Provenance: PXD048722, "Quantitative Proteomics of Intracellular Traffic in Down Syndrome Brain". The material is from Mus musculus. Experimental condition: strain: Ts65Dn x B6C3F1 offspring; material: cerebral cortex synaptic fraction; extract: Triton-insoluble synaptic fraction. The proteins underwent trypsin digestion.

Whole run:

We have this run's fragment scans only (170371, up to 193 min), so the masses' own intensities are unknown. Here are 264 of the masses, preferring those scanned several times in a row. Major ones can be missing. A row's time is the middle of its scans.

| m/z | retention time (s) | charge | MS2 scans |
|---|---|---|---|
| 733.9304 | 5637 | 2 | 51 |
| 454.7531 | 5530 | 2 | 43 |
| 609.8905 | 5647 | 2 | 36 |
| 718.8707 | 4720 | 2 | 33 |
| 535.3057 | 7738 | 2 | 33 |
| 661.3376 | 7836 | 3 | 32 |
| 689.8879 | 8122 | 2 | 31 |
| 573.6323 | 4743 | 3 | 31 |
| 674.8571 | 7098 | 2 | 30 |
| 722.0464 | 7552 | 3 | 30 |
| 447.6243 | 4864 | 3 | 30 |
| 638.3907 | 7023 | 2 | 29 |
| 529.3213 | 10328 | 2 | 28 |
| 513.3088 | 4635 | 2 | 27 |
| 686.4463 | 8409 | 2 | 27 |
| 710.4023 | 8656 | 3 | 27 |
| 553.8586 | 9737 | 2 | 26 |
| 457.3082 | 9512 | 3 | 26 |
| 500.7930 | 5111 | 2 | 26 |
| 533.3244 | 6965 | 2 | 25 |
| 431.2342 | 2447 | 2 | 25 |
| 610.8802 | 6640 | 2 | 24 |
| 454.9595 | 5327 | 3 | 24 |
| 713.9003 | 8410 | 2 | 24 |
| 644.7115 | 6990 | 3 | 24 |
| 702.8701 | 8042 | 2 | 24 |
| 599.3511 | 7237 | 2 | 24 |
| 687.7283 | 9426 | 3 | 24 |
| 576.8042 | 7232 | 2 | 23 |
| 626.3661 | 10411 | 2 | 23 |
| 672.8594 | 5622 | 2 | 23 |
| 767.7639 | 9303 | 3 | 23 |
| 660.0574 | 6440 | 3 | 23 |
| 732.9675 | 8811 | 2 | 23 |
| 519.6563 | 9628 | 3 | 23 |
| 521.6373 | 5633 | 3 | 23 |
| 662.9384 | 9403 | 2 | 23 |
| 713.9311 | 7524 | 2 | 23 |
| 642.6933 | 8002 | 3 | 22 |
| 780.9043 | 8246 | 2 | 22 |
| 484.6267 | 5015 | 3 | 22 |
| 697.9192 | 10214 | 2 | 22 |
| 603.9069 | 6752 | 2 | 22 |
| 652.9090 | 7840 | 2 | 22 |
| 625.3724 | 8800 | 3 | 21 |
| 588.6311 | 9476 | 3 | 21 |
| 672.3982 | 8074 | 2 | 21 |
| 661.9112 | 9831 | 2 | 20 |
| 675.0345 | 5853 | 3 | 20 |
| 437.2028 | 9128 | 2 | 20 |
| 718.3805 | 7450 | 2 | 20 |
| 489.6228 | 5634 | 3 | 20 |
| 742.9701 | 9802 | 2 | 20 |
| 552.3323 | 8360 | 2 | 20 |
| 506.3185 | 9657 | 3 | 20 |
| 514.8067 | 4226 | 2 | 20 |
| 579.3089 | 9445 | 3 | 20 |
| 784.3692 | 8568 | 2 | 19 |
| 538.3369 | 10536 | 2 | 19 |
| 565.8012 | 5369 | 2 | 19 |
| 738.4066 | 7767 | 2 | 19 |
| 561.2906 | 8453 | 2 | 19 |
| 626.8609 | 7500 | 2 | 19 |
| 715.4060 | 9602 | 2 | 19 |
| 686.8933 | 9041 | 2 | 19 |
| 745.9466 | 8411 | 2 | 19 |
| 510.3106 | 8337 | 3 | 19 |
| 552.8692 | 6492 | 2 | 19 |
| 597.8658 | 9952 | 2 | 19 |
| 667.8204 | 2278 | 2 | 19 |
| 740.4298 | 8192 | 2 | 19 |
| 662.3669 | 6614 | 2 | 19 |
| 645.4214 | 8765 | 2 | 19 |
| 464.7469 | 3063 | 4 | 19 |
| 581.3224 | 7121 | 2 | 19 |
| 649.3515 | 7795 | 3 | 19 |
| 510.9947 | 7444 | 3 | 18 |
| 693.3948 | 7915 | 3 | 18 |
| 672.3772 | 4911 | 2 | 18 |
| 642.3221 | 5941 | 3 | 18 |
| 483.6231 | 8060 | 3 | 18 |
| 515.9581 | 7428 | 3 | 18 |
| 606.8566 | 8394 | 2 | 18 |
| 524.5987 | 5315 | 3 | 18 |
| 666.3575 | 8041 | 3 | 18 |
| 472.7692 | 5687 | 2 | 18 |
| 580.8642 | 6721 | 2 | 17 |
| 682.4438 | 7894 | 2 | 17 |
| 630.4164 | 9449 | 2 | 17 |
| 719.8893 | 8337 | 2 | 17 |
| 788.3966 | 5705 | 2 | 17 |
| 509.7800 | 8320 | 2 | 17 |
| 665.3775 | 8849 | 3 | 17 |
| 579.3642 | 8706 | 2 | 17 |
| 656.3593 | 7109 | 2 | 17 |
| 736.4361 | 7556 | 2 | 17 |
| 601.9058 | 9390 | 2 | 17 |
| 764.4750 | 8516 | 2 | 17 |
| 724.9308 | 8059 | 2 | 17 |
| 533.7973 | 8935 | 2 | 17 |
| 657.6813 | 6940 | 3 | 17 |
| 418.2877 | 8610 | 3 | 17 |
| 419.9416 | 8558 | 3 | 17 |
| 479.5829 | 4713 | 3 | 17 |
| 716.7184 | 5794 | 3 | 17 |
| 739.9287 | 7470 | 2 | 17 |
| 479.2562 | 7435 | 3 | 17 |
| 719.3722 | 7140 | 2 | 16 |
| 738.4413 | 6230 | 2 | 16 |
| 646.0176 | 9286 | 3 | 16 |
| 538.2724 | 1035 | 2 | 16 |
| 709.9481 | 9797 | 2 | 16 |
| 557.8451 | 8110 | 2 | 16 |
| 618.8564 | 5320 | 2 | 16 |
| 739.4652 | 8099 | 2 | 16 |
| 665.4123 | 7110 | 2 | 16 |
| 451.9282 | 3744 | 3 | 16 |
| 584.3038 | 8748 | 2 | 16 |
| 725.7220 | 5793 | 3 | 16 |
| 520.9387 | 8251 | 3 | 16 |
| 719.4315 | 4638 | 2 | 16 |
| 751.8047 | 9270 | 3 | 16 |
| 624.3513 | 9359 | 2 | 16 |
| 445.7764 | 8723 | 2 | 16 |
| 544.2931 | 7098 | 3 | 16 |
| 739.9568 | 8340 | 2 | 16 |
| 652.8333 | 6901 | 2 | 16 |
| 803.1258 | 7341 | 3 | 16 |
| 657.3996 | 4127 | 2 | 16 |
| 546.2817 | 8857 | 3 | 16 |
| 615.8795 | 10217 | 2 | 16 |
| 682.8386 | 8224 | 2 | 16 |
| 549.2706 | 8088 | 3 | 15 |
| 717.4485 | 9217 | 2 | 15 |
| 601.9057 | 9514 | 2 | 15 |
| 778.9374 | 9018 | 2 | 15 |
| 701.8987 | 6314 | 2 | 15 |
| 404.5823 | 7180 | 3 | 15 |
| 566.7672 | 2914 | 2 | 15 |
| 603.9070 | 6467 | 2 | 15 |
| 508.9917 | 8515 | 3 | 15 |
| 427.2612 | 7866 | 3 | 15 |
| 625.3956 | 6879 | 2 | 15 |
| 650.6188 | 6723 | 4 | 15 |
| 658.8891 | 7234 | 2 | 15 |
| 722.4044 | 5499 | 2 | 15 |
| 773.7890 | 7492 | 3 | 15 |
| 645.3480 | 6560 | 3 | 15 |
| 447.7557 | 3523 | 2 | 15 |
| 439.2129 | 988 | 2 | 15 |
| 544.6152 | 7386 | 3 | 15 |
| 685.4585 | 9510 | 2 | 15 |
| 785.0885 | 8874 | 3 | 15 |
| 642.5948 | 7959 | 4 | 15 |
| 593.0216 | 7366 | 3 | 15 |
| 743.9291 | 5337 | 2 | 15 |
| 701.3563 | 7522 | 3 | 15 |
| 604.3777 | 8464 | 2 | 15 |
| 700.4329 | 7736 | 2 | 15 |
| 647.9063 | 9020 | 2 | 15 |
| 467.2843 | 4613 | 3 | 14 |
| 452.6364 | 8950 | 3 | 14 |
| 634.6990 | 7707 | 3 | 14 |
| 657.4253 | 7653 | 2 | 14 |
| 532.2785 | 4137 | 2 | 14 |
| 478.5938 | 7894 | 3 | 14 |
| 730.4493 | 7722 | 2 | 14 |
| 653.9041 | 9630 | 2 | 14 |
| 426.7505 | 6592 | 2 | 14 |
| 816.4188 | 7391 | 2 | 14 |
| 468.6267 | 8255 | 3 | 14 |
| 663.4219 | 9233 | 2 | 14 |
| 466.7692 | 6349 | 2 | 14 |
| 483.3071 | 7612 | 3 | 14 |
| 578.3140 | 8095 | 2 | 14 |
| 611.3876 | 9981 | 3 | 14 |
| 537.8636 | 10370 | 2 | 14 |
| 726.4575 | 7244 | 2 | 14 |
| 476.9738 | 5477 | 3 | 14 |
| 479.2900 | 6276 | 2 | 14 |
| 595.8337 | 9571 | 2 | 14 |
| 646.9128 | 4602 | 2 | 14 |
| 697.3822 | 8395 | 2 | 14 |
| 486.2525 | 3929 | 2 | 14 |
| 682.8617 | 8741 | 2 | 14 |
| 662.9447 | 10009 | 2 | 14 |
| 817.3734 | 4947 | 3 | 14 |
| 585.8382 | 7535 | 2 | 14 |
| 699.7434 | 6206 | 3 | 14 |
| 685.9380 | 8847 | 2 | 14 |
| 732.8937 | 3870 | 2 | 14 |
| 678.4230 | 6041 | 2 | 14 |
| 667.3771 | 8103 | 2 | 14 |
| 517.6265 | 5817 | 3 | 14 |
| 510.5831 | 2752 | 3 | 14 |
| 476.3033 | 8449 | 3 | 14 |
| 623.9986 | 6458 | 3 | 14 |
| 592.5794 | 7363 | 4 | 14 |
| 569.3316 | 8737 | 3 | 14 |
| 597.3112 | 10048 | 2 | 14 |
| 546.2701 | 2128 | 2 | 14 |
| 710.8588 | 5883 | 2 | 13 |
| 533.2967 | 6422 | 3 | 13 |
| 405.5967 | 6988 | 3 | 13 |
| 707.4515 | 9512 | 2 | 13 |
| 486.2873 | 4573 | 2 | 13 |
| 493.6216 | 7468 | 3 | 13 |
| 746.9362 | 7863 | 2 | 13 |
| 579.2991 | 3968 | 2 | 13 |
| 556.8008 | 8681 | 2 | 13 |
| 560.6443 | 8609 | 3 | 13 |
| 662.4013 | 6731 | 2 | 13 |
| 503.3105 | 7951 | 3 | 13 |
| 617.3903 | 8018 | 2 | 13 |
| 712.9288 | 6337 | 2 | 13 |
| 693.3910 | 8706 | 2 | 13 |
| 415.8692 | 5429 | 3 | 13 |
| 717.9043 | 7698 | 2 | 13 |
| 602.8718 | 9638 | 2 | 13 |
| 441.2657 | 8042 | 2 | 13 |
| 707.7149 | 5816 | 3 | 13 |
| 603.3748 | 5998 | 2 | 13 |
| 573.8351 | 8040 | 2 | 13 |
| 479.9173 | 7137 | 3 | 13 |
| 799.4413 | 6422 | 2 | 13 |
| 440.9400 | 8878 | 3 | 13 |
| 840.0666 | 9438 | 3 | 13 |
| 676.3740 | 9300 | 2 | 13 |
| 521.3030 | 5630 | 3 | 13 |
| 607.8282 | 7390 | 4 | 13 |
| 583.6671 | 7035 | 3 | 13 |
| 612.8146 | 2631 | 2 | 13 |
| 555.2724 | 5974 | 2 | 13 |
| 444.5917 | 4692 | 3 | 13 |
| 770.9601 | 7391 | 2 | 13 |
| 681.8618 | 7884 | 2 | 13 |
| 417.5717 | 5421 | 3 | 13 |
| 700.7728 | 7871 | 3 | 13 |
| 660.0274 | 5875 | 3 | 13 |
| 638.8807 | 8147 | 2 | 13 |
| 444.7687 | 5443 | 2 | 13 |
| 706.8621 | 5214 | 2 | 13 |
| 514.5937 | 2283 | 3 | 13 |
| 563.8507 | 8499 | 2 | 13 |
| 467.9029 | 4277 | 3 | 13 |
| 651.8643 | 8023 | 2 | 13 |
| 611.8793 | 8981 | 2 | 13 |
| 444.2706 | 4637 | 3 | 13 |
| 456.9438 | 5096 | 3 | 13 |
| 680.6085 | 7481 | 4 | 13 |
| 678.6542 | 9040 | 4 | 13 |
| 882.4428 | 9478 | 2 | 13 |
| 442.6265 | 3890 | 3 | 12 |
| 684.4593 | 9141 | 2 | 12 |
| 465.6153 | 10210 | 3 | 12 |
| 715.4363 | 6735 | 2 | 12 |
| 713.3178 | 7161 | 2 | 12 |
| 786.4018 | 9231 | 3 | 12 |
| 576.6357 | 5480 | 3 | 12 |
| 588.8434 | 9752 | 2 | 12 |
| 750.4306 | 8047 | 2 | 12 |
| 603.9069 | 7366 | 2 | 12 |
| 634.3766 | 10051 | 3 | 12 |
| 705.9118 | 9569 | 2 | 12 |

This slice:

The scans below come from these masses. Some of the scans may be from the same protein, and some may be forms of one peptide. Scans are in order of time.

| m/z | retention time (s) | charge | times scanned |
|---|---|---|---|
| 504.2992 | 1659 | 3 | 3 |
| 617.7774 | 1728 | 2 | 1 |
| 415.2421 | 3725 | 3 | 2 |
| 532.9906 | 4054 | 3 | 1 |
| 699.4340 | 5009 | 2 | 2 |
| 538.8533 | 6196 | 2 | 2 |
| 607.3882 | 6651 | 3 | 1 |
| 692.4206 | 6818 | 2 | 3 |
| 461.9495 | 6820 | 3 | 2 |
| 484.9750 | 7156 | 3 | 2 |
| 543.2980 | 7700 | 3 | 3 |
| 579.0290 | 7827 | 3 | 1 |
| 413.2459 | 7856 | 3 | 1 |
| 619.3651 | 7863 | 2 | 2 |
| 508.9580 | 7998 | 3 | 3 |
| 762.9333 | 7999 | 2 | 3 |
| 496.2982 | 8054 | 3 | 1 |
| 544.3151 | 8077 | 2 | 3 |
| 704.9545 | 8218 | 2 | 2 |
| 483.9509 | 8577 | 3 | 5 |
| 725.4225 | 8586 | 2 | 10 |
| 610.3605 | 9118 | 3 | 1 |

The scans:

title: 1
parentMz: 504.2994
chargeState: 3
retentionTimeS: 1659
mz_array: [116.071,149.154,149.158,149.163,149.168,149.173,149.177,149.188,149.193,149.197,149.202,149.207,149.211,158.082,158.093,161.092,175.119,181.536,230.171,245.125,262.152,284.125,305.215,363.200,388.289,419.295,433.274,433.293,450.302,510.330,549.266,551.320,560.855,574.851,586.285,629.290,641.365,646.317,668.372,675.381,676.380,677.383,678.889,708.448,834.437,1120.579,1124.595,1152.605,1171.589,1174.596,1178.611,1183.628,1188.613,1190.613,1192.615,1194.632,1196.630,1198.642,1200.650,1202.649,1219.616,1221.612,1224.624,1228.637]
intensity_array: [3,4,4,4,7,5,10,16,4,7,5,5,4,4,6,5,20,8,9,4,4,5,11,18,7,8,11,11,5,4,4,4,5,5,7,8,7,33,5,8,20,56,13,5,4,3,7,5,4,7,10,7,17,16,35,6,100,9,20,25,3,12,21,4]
Sequence: (tmtpro)-QK(tmtpro)PGETSR, very strong, 99%
Matched peaks: 158.093 y1-NH3+, 175.119 y1+, 245.125 y2-NH3+, 262.152 y2+, 305.215 tag ion, 363.200 y3+, 433.274 b1+, 433.293 b2++, 510.330 b4++, 549.266 y5+, 574.851 b5++, 629.290 y6-NH3+, 646.317 y6+

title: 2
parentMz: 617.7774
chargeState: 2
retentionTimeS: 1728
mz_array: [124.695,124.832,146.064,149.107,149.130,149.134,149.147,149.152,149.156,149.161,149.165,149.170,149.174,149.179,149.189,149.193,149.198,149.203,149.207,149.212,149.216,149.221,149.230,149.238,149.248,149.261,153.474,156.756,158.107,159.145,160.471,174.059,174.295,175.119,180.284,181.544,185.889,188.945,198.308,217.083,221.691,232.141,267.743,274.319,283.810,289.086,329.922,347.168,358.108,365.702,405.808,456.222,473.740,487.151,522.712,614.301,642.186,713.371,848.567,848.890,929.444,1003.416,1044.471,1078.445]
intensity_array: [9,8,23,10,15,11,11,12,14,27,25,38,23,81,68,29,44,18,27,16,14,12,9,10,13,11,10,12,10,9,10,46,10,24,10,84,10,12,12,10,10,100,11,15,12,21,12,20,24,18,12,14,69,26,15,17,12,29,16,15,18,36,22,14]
Sequence: (ac)-MDSEVQRDGR, very strong, 99%
Matched peaks: 146.064 a1+, 174.059 b1+, 175.119 y1+, 232.141 y2+, 289.086 b2+, 347.168 y3+, 358.108 b3-H2O+, 365.702 y6++, 473.740 y8++, 487.151 b4-H2O+, 614.301 y5-NH3+, 713.371 y6-NH3+, 929.444 y8-NH3+, 1003.416 b8+, 1044.471 y9-NH3+

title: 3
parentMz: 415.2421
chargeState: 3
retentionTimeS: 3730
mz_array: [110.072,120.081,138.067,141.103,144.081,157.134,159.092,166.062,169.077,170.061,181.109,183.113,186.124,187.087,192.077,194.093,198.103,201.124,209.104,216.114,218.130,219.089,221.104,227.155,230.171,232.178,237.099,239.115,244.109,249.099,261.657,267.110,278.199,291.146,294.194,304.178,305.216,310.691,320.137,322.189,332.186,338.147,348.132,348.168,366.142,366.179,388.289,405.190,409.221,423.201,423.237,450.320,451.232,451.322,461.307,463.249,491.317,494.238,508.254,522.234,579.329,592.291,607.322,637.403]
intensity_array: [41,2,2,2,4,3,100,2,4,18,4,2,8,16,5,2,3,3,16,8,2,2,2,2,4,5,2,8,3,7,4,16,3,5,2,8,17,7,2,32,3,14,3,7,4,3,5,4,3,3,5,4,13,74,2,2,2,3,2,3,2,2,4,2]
Sequence: LAHEVGWK(tmtpro), strong, 90%
Matched peaks: 110.072 Imm-H, 157.134 a2+, 159.092 Imm-W, 181.109 int. AH-CO, 209.104 int. AH, 216.114 int. GW-CO, 239.115 int. HE-CO, 244.109 int. GW, 249.099 int. HE-H2O, 267.110 int. HE, 294.194 a3+, 304.178 b3-H2O+, 305.216 tag ion, 310.691 y2-NH3++, 320.137 int. AHE-H2O, 322.189 b3+, 338.147 int. AHE, 348.168 int. HEV-H2O, 366.179 int. HEV, 423.201 int. HEVG, 423.237 a4+, 451.232 b4+, 451.322 y1+, 579.329 a6+, 607.322 b6+, 637.403 y2+

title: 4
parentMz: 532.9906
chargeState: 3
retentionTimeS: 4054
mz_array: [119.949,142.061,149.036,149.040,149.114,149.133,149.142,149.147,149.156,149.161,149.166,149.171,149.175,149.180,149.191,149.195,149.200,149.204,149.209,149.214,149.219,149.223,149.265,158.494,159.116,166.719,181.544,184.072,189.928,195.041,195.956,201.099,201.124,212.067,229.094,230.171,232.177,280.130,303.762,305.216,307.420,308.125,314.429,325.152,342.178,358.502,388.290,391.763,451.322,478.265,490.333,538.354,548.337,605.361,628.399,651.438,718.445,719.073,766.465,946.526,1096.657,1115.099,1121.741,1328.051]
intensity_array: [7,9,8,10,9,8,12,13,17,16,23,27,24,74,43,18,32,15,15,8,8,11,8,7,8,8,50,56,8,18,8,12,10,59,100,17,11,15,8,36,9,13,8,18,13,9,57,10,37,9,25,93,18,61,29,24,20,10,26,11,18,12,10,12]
Sequence: NNIGK(tmtpro)DLSK(tmtpro), very strong, 99%
Matched peaks: 201.099 a2+, 212.067 b2-NH3+, 229.094 b2+, 305.216 tag ion, 325.152 b3-NH3+, 342.178 b3+, 451.322 y1+, 538.354 y2+, 605.361 int. GK(tmtpro)D, 628.399 y6++, 651.438 y3+, 718.445 int. IGK(tmtpro)D, 766.465 y4+, 946.526 b6+

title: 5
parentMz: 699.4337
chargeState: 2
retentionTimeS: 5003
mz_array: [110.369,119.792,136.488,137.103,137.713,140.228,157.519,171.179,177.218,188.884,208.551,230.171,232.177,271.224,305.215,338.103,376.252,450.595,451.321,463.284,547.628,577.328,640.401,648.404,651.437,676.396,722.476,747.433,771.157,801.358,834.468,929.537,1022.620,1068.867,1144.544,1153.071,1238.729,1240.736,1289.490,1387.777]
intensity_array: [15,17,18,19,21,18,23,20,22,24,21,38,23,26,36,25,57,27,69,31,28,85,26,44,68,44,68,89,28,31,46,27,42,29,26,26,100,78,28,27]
Sequence: (tmtpro)-ASNVASIK(tmtpro), very strong, 99%
Matched peaks: 305.215 tag ion, 376.252 b1+, 451.321 y1+, 463.284 b2+, 577.328 b3+, 648.404 a4+, 651.437 y3+, 676.396 b4+, 722.476 y4+, 747.433 b5+, 834.468 b6+, 929.537 b7-H2O+, 1022.620 y7+

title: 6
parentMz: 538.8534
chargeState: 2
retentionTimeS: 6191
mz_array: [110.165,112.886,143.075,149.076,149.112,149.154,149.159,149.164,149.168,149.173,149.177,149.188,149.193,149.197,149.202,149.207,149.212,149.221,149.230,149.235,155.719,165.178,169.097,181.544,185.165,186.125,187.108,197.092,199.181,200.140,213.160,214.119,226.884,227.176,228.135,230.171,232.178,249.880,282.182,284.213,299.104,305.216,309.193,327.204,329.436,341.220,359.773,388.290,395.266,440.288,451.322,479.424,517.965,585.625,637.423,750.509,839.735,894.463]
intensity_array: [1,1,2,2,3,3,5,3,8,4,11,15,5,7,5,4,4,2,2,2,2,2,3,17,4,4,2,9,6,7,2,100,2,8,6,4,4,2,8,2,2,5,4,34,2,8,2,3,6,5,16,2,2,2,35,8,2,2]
Sequence: VNLLVSK(tmtpro), moderate, 80%
Matched peaks: 169.097 int. VS-H2O, 185.165 int. LV-CO, 186.125 a2+, 187.108 int. VS, 197.092 b2-NH3+, 199.181 int. LL-CO, 200.140 int. NL-CO, 213.160 int. LV, 214.119 b2+, 227.176 int. LL, 228.135 int. NL, 305.216 tag ion, 309.193 b3-H2O+, 327.204 b3+, 341.220 int. NLL, 440.288 b4+, 451.322 y1+, 637.423 y3+, 750.509 y4+

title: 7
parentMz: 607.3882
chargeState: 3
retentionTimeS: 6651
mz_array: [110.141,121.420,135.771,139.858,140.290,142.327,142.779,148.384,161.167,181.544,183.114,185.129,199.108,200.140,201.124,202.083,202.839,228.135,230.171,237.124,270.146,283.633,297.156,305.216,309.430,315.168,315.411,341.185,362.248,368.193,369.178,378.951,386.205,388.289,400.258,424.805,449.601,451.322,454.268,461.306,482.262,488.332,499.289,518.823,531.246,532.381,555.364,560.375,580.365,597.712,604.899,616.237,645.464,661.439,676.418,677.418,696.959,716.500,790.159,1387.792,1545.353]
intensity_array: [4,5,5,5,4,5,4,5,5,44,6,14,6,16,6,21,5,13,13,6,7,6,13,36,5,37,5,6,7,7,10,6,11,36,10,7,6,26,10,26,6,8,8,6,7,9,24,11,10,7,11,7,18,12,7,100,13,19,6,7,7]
Sequence: LSNLALVK(tmtpro)PEK(tmtpro), very strong, 99%
Matched peaks: 183.114 b2-H2O+, 201.124 b2+, 297.156 b3-H2O+, 305.216 tag ion, 315.168 b3+, 386.205 int. SNLA, 451.322 y1+, 482.262 b5-NH3+, 499.289 b5+, 555.364 y4++, 580.365 y2+, 604.899 y5++, 645.464 int. LVK(tmtpro), 661.439 y6++, 676.418 b10-H2O++, 677.418 y3+, 696.959 y7++, 716.500 int. ALVK(tmtpro)

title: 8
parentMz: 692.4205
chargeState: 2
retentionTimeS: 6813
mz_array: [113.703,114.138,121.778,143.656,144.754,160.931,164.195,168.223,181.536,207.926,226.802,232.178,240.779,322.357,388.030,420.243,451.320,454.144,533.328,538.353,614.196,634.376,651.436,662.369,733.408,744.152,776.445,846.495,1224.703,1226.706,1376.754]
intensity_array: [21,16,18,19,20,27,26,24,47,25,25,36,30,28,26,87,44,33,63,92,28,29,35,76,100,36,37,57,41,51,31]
Sequence: (tmtpro)-DLEALSK(tmtpro), very strong, 99%
Matched peaks: 420.243 b1+, 451.320 y1+, 533.328 b2+, 538.353 y2+, 634.376 a3+, 651.436 y3+, 662.369 b3+, 733.408 b4+, 846.495 b5+

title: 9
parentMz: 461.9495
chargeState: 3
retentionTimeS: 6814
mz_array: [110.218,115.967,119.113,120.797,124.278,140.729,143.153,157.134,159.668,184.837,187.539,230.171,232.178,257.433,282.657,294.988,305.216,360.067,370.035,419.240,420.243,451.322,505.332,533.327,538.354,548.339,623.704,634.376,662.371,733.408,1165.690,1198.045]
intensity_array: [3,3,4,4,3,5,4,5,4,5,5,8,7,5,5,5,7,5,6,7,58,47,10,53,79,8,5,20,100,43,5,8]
Same neutral mass as scan 8, in a different charge state and at about the same time. Shared peaks include scan 8's b1+, b2+, b3+, b4+, y1+ and y2+.
Sequence: (tmtpro)-DLEALSK(tmtpro), very strong, 98%
Matched peaks: 305.216 tag ion, 420.243 b1+, 451.322 y1+, 505.332 a2+, 533.327 b2+, 538.354 y2+, 634.376 a3+, 662.371 b3+, 733.408 b4+

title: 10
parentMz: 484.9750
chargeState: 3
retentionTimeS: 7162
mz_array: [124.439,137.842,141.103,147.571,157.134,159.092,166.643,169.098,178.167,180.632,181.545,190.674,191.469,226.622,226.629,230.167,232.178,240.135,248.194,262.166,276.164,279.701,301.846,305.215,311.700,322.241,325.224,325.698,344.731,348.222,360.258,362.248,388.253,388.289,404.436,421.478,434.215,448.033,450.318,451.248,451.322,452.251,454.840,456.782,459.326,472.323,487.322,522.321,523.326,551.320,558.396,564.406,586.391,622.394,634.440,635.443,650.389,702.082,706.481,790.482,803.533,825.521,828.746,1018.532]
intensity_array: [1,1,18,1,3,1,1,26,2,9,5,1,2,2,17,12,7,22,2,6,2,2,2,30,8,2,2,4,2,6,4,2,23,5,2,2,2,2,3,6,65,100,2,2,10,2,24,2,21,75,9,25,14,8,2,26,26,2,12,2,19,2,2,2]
Sequence: (tmtpro)-M(ox)VVPAALK(tmtpro), very strong, 99%
Matched peaks: 141.103 int. PA-CO, 169.098 int. PA, 240.135 int. PAA, 305.215 tag ion, 451.322 y1+, 452.251 b1+, 487.322 b2-CH4SO+, 523.326 a2+, 551.320 b2+, 564.406 y2+, 586.391 b3-CH4SO+, 622.394 a3+, 635.443 y3+, 650.389 b3+, 706.481 y4+, 803.533 y5+, 825.521 b6-CH4SO+

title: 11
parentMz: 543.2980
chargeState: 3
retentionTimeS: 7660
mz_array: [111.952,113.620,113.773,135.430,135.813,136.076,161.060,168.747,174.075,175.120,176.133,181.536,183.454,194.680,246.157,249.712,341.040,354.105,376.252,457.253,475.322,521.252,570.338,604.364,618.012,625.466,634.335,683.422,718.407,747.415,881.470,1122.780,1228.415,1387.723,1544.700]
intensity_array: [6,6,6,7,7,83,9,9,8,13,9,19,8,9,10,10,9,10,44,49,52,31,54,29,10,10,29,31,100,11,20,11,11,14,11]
Sequence: (tmtpro)-AVENYLIQM(ox)AR, very strong, 99%
Matched peaks: 136.076 Imm-Y, 175.120 y1+, 246.157 y2+, 376.252 b1+, 457.253 y4-CH4SO+, 475.322 b2+, 521.252 y4+, 570.338 y5-CH4SO+, 604.364 b3+, 634.335 y5+, 683.422 y6-CH4SO+, 718.407 b4+, 747.415 y6+, 881.470 b5+

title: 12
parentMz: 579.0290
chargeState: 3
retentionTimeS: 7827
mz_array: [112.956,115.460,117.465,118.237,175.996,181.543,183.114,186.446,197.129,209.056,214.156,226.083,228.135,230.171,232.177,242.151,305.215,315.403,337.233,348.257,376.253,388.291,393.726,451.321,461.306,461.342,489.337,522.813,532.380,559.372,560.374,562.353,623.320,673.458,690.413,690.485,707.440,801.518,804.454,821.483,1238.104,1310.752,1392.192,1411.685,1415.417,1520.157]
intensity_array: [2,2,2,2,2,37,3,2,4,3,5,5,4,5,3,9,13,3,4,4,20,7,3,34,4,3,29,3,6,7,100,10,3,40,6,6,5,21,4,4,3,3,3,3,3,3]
Sequence: (tmtpro)-ALALQLNQQK(tmtpro), very strong, 99%
Matched peaks: 214.156 int. LQ-CO, 228.135 int. LN, 242.151 int. LQ, 305.215 tag ion, 348.257 a1+, 376.253 b1+, 451.321 y1+, 461.342 a2+, 489.337 b2+, 532.380 a3+, 560.374 b3+, 562.353 y2-NH3+, 673.458 b4+, 690.413 y3-NH3+, 707.440 y3+, 801.518 b5+, 804.454 y4-NH3+, 821.483 y4+

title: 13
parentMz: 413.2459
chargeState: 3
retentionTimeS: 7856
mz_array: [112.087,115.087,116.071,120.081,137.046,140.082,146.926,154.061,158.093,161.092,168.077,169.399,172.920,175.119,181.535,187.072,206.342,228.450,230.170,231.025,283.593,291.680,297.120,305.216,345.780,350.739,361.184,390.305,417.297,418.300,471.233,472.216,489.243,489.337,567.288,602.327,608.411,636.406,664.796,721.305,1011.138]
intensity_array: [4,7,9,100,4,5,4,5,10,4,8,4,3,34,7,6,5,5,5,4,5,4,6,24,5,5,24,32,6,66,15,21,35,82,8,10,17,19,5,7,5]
Sequence: (tmtpro)-IAFLQGER, very strong, 99%
Matched peaks: 112.087 Imm-R-NH3, 120.081 Imm-F, 158.093 y1-NH3+, 175.119 y1+, 187.072 int. GE, 305.216 tag ion, 361.184 y3+, 390.305 a1+, 418.300 b1+, 471.233 y4-H2O+, 472.216 y4-NH3+, 489.243 y4+, 489.337 b2+, 602.327 y5+, 608.411 a3+, 636.406 b3+

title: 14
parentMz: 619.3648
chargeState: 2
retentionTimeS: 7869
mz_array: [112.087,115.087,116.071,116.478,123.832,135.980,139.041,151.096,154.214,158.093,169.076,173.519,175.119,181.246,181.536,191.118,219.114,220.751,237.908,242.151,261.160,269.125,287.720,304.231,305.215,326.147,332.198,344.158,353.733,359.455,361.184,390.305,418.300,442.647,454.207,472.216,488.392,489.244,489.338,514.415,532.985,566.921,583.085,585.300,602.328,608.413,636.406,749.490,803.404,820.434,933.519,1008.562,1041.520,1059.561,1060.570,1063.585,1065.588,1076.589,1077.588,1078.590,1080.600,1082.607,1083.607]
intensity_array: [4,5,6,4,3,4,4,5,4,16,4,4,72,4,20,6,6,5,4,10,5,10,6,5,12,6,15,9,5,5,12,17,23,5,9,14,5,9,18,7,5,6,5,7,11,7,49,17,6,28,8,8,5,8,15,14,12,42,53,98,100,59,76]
The same neutral mass as scan 13, in a different charge state and at about the same time. The peaks in common include scan 13's b1+, b2+, b3+, y1+, y3+, y4+ and y5+.
Sequence: (tmtpro)-IAFLQGER, very strong, 99%
Matched peaks: 112.087 Imm-R-NH3, 158.093 y1-NH3+, 175.119 y1+, 305.215 tag ion, 332.198 int. AFL, 344.158 y3-NH3+, 361.184 y3+, 390.305 a1+, 418.300 b1+, 472.216 y4-NH3+, 489.244 y4+, 489.338 b2+, 585.300 y5-NH3+, 602.328 y5+, 608.413 a3+, 636.406 b3+, 749.490 b4+, 803.404 y7-NH3+, 820.434 y7+

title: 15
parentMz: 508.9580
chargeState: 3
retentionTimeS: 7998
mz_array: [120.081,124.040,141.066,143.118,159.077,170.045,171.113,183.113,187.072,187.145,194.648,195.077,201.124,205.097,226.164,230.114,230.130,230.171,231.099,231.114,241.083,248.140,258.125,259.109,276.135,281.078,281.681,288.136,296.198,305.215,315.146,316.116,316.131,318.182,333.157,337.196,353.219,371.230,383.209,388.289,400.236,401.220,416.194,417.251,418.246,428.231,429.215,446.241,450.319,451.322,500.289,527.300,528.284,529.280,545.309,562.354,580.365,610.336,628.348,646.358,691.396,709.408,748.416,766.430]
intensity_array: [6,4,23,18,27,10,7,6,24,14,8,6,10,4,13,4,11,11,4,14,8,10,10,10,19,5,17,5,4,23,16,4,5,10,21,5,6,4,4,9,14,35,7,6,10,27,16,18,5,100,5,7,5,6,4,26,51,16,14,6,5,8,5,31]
Sequence: QFGIVTIGEEK(tmtpro), very strong, 99%
Matched peaks: 120.081 Imm-F, 143.118 int. GI-CO, 159.077 int. GE-CO, 171.113 int. GI, 183.113 int. VT-H2O, 187.072 int. GE, 201.124 int. VT, 205.097 int. FG, 226.164 y1++, 248.140 a2+, 258.125 b2-H2O+, 259.109 b2-NH3+, 276.135 b2+, 281.681 y2-H2O++, 305.215 tag ion, 315.146 b3-H2O+, 316.116 int. GEE, 316.131 b3-NH3+, 318.182 int. FGI, 333.157 b3+, 371.230 int. GIVT, 417.251 y9+++, 418.246 a4+, 428.231 b4-H2O+, 429.215 b4-NH3+, 446.241 b4+, 451.322 y1+, 527.300 b5-H2O+, 528.284 b5-NH3+, 545.309 b5+, 562.354 y2-H2O+, 580.365 y2+, 628.348 b6-H2O+, 646.358 b6+, 691.396 y3-H2O+, 709.408 y3+, 748.416 y4-H2O+, 766.430 y4+

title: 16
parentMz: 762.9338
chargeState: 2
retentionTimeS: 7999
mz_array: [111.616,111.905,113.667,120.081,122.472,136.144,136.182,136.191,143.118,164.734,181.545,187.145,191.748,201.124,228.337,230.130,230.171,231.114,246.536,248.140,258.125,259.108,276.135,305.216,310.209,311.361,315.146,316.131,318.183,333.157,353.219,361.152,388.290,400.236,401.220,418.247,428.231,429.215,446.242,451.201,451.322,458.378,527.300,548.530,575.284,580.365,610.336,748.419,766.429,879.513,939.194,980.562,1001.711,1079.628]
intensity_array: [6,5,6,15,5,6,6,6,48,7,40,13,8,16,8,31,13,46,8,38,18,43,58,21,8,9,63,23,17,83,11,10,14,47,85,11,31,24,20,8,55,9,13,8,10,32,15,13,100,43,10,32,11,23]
The same neutral mass as scan 15, in a different charge state and at about the same time. Shared peaks include scan 15's b2+, b3+, b4+, y1+, y2+ and y4+.
Sequence: QFGIVTIGEEK(tmtpro), very strong, 99%
Matched peaks: 120.081 Imm-F, 201.124 int. VT, 248.140 a2+, 258.125 b2-H2O+, 259.108 b2-NH3+, 276.135 b2+, 305.216 tag ion, 315.146 b3-H2O+, 316.131 b3-NH3+, 318.183 int. FGI, 333.157 b3+, 418.247 a4+, 428.231 b4-H2O+, 429.215 b4-NH3+, 446.242 b4+, 451.322 y1+, 527.300 b5-H2O+, 580.365 y2+, 748.419 y4-H2O+, 766.429 y4+, 879.513 y5+, 980.562 y6+, 1079.628 y7+

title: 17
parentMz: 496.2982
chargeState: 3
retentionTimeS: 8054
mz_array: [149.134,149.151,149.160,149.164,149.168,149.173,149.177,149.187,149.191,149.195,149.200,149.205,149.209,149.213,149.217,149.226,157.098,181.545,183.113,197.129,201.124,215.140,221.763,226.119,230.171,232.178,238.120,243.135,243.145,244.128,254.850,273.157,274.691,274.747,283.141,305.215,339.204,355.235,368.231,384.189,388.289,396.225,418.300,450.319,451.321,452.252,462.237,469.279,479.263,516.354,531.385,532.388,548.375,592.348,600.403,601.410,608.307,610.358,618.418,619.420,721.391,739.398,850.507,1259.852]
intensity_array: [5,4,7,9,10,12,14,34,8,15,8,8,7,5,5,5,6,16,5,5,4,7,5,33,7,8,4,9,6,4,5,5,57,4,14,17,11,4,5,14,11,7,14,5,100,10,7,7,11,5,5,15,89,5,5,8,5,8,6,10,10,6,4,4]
Sequence: TGPQLLELSPK(tmtpro), very strong, 99%
Matched peaks: 238.120 b3-H2O+, 274.691 y2++, 283.141 int. GPQ, 305.215 tag ion, 339.204 int. PQL, 355.235 int. QLL, 384.189 b4+, 396.225 int. GPQL, 451.321 y1+, 479.263 b5-H2O+, 548.375 y2+, 592.348 b6-H2O+, 610.358 b6+, 721.391 b7-H2O+, 739.398 b7+

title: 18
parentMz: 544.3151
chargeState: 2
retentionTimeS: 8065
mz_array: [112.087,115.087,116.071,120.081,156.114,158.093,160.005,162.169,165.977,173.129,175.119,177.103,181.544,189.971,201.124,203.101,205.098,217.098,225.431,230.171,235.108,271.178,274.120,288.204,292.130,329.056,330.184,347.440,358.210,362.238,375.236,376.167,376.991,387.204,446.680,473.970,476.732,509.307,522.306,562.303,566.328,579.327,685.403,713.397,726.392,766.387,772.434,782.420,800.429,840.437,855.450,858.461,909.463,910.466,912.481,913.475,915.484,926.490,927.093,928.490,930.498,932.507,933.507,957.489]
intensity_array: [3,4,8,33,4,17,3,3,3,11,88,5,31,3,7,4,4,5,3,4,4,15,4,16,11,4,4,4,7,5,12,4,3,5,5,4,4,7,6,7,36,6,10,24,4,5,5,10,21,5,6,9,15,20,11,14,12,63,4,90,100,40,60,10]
Sequence: (tmtpro)-GFGFSLR, weak, 50%; alternatively (tmtpro)-GFGFSIR, weak, 50%
These differ only by I and L, which have the same mass.
Matched peaks (top candidate): 112.087 Imm-R-NH3, 120.081 Imm-F, 158.093 y1-NH3+, 175.119 y1+, 271.178 y2-NH3+, 274.120 int. GFS-H2O, 288.204 y2+, 292.130 int. GFS, 358.210 y3-NH3+, 362.238 b1+, 375.236 y3+, 509.307 b2+, 522.306 y4+, 562.303 y5-NH3+, 566.328 b3+, 579.327 y5+, 685.403 a4+, 713.397 b4+, 726.392 y6+, 772.434 a5+, 782.420 b5-H2O+, 800.429 b5+

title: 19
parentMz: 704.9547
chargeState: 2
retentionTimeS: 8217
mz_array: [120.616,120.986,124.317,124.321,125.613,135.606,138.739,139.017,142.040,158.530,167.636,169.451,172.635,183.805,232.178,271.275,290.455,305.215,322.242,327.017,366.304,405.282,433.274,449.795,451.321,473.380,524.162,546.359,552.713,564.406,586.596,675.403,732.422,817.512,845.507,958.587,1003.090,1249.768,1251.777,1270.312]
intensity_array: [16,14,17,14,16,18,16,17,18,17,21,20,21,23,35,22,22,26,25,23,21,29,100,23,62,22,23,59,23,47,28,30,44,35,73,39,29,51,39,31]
Sequence: (tmtpro)-QLEGILK(tmtpro), very strong, 98%
Matched peaks: 305.215 tag ion, 405.282 a1+, 433.274 b1+, 451.321 y1+, 546.359 b2+, 564.406 y2+, 675.403 b3+, 732.422 b4+, 817.512 a5+, 845.507 b5+, 958.587 b6+

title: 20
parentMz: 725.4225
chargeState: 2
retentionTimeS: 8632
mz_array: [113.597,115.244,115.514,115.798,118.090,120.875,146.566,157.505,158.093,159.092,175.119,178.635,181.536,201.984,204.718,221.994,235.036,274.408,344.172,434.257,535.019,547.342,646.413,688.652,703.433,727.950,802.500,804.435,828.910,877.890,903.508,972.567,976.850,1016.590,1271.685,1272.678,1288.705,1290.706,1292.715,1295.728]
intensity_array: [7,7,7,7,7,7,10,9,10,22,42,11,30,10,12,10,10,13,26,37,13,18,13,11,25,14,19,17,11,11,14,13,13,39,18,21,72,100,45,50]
Sequence: (tmtpro)-EIVGVSTVWR, very strong, 99%
Matched peaks: 158.093 y1-NH3+, 159.092 Imm-W, 175.119 y1+, 344.172 y2-NH3+, 434.257 b1+, 547.342 b2+, 646.413 b3+, 703.433 b4+, 802.500 b5+, 804.435 y7+, 903.508 y8+, 972.567 b7-H2O+, 1016.590 y9+

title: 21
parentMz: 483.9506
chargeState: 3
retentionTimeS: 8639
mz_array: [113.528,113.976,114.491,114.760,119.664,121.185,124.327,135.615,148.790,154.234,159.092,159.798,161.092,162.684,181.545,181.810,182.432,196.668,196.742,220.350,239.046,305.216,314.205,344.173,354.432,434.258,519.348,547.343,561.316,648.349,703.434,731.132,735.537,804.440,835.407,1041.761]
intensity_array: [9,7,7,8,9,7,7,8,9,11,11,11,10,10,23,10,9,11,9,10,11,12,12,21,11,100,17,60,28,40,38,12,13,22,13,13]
Same neutral mass as scan 20, in a different charge state and at about the same time. The peaks in common include that scan's b1+, b2+, b4+ and y7+.
Sequence: (tmtpro)-EIVGVSTVWR, very strong, 99%
Matched peaks: 159.092 Imm-W, 305.216 tag ion, 344.173 y2-NH3+, 434.258 b1+, 519.348 a2+, 547.343 b2+, 561.316 y4+, 648.349 y5+, 703.434 b4+, 804.440 y7+

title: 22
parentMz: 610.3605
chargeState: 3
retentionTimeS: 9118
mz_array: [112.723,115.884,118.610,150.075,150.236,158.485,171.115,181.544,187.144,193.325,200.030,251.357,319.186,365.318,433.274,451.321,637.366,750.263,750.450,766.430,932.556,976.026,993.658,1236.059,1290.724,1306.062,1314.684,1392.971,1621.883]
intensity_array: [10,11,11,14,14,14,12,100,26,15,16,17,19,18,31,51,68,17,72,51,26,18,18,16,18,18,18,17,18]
Relative to scan 16, this peptide measures about 304.21 Da heavier. Shared peaks include scan 16's y1+ and y4+. Moved by the same mass: that scan's b3+ to 637.366, b4+ to 750.450.
Sequence: (tmtpro)-QFGIVTIGEEK(tmtpro), very strong, 99%
Matched peaks: 433.274 b1+, 451.321 y1+, 637.366 b3+, 750.450 b4+, 766.430 y4+, 932.556 b6-H2O+

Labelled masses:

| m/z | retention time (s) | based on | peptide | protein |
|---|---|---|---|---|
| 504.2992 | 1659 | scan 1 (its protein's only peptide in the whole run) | (tmtpro)-QK(tmtpro)PGETSR | Sub1 (rests on one peptide) |
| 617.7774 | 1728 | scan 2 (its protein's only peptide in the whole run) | (ac)-MDSEVQRDGR | Anapc13 (rests on one peptide) |
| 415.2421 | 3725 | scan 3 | LAHEVGWK(tmtpro) | Rpl13a |
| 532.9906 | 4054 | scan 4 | NNIGK(tmtpro)DLSK(tmtpro) | Osbpl6 (or a close relative) |
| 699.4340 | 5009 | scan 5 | (tmtpro)-ASNVASIK(tmtpro) | Dst |
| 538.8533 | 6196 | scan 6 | VNLLVSK(tmtpro) (uncertain) | Dst, if the peptide is right |
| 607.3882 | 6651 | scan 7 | LSNLALVK(tmtpro)PEK(tmtpro) | Pdcd5 |
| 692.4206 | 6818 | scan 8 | (tmtpro)-DLEALSK(tmtpro) | Dst |
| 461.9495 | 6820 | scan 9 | (tmtpro)-DLEALSK(tmtpro) | Dst |
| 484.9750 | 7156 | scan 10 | (tmtpro)-M(ox)VVPAALK(tmtpro) | Rpl13a |
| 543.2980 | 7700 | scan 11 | (tmtpro)-AVENYLIQM(ox)AR | Pdcd5 |
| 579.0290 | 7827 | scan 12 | (tmtpro)-ALALQLNQQK(tmtpro) | Dst |
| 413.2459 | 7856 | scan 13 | (tmtpro)-IAFLQGER | Strn3 (or a close relative) |
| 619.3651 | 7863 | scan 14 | (tmtpro)-IAFLQGER | Strn3 (or a close relative) |
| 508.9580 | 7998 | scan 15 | QFGIVTIGEEK(tmtpro) | Gpm6a |
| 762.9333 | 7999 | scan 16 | QFGIVTIGEEK(tmtpro) | Gpm6a |
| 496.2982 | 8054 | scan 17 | TGPQLLELSPK(tmtpro) | Dst |
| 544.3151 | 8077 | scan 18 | (tmtpro)-GFGFSLR (I or L uncertain) | Magi3 (or a close relative) |
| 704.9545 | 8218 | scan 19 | (tmtpro)-QLEGILK(tmtpro) | Dst |
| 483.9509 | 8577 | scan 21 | (tmtpro)-EIVGVSTVWR | Acot9 |
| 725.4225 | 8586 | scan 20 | (tmtpro)-EIVGVSTVWR | Acot9 |
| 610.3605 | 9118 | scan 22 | (tmtpro)-QFGIVTIGEEK(tmtpro) | Gpm6a |

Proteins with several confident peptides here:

- Scans 3 and 10: 2 peptides of Large ribosomal subunit protein uL13 (Rpl13a, P19253). These scans cover residues 118-125 and 141-148 of its 203 residues.
- Scans 5, 8, 9, 12, 17 and 19: 5 peptides of Dystonin (Dst, Q91ZU6). These scans cover residues 990-997, 1325-1334, 4750-4756, 5185-5191 and 5822-5832 of its 7393 residues. Scan 6 may belong here too.
- Scans 7 and 11: 2 peptides of Programmed cell death protein 5 (Pdcd5, P56812). These scans cover residues 56-66 and 69-79 of its 126 residues.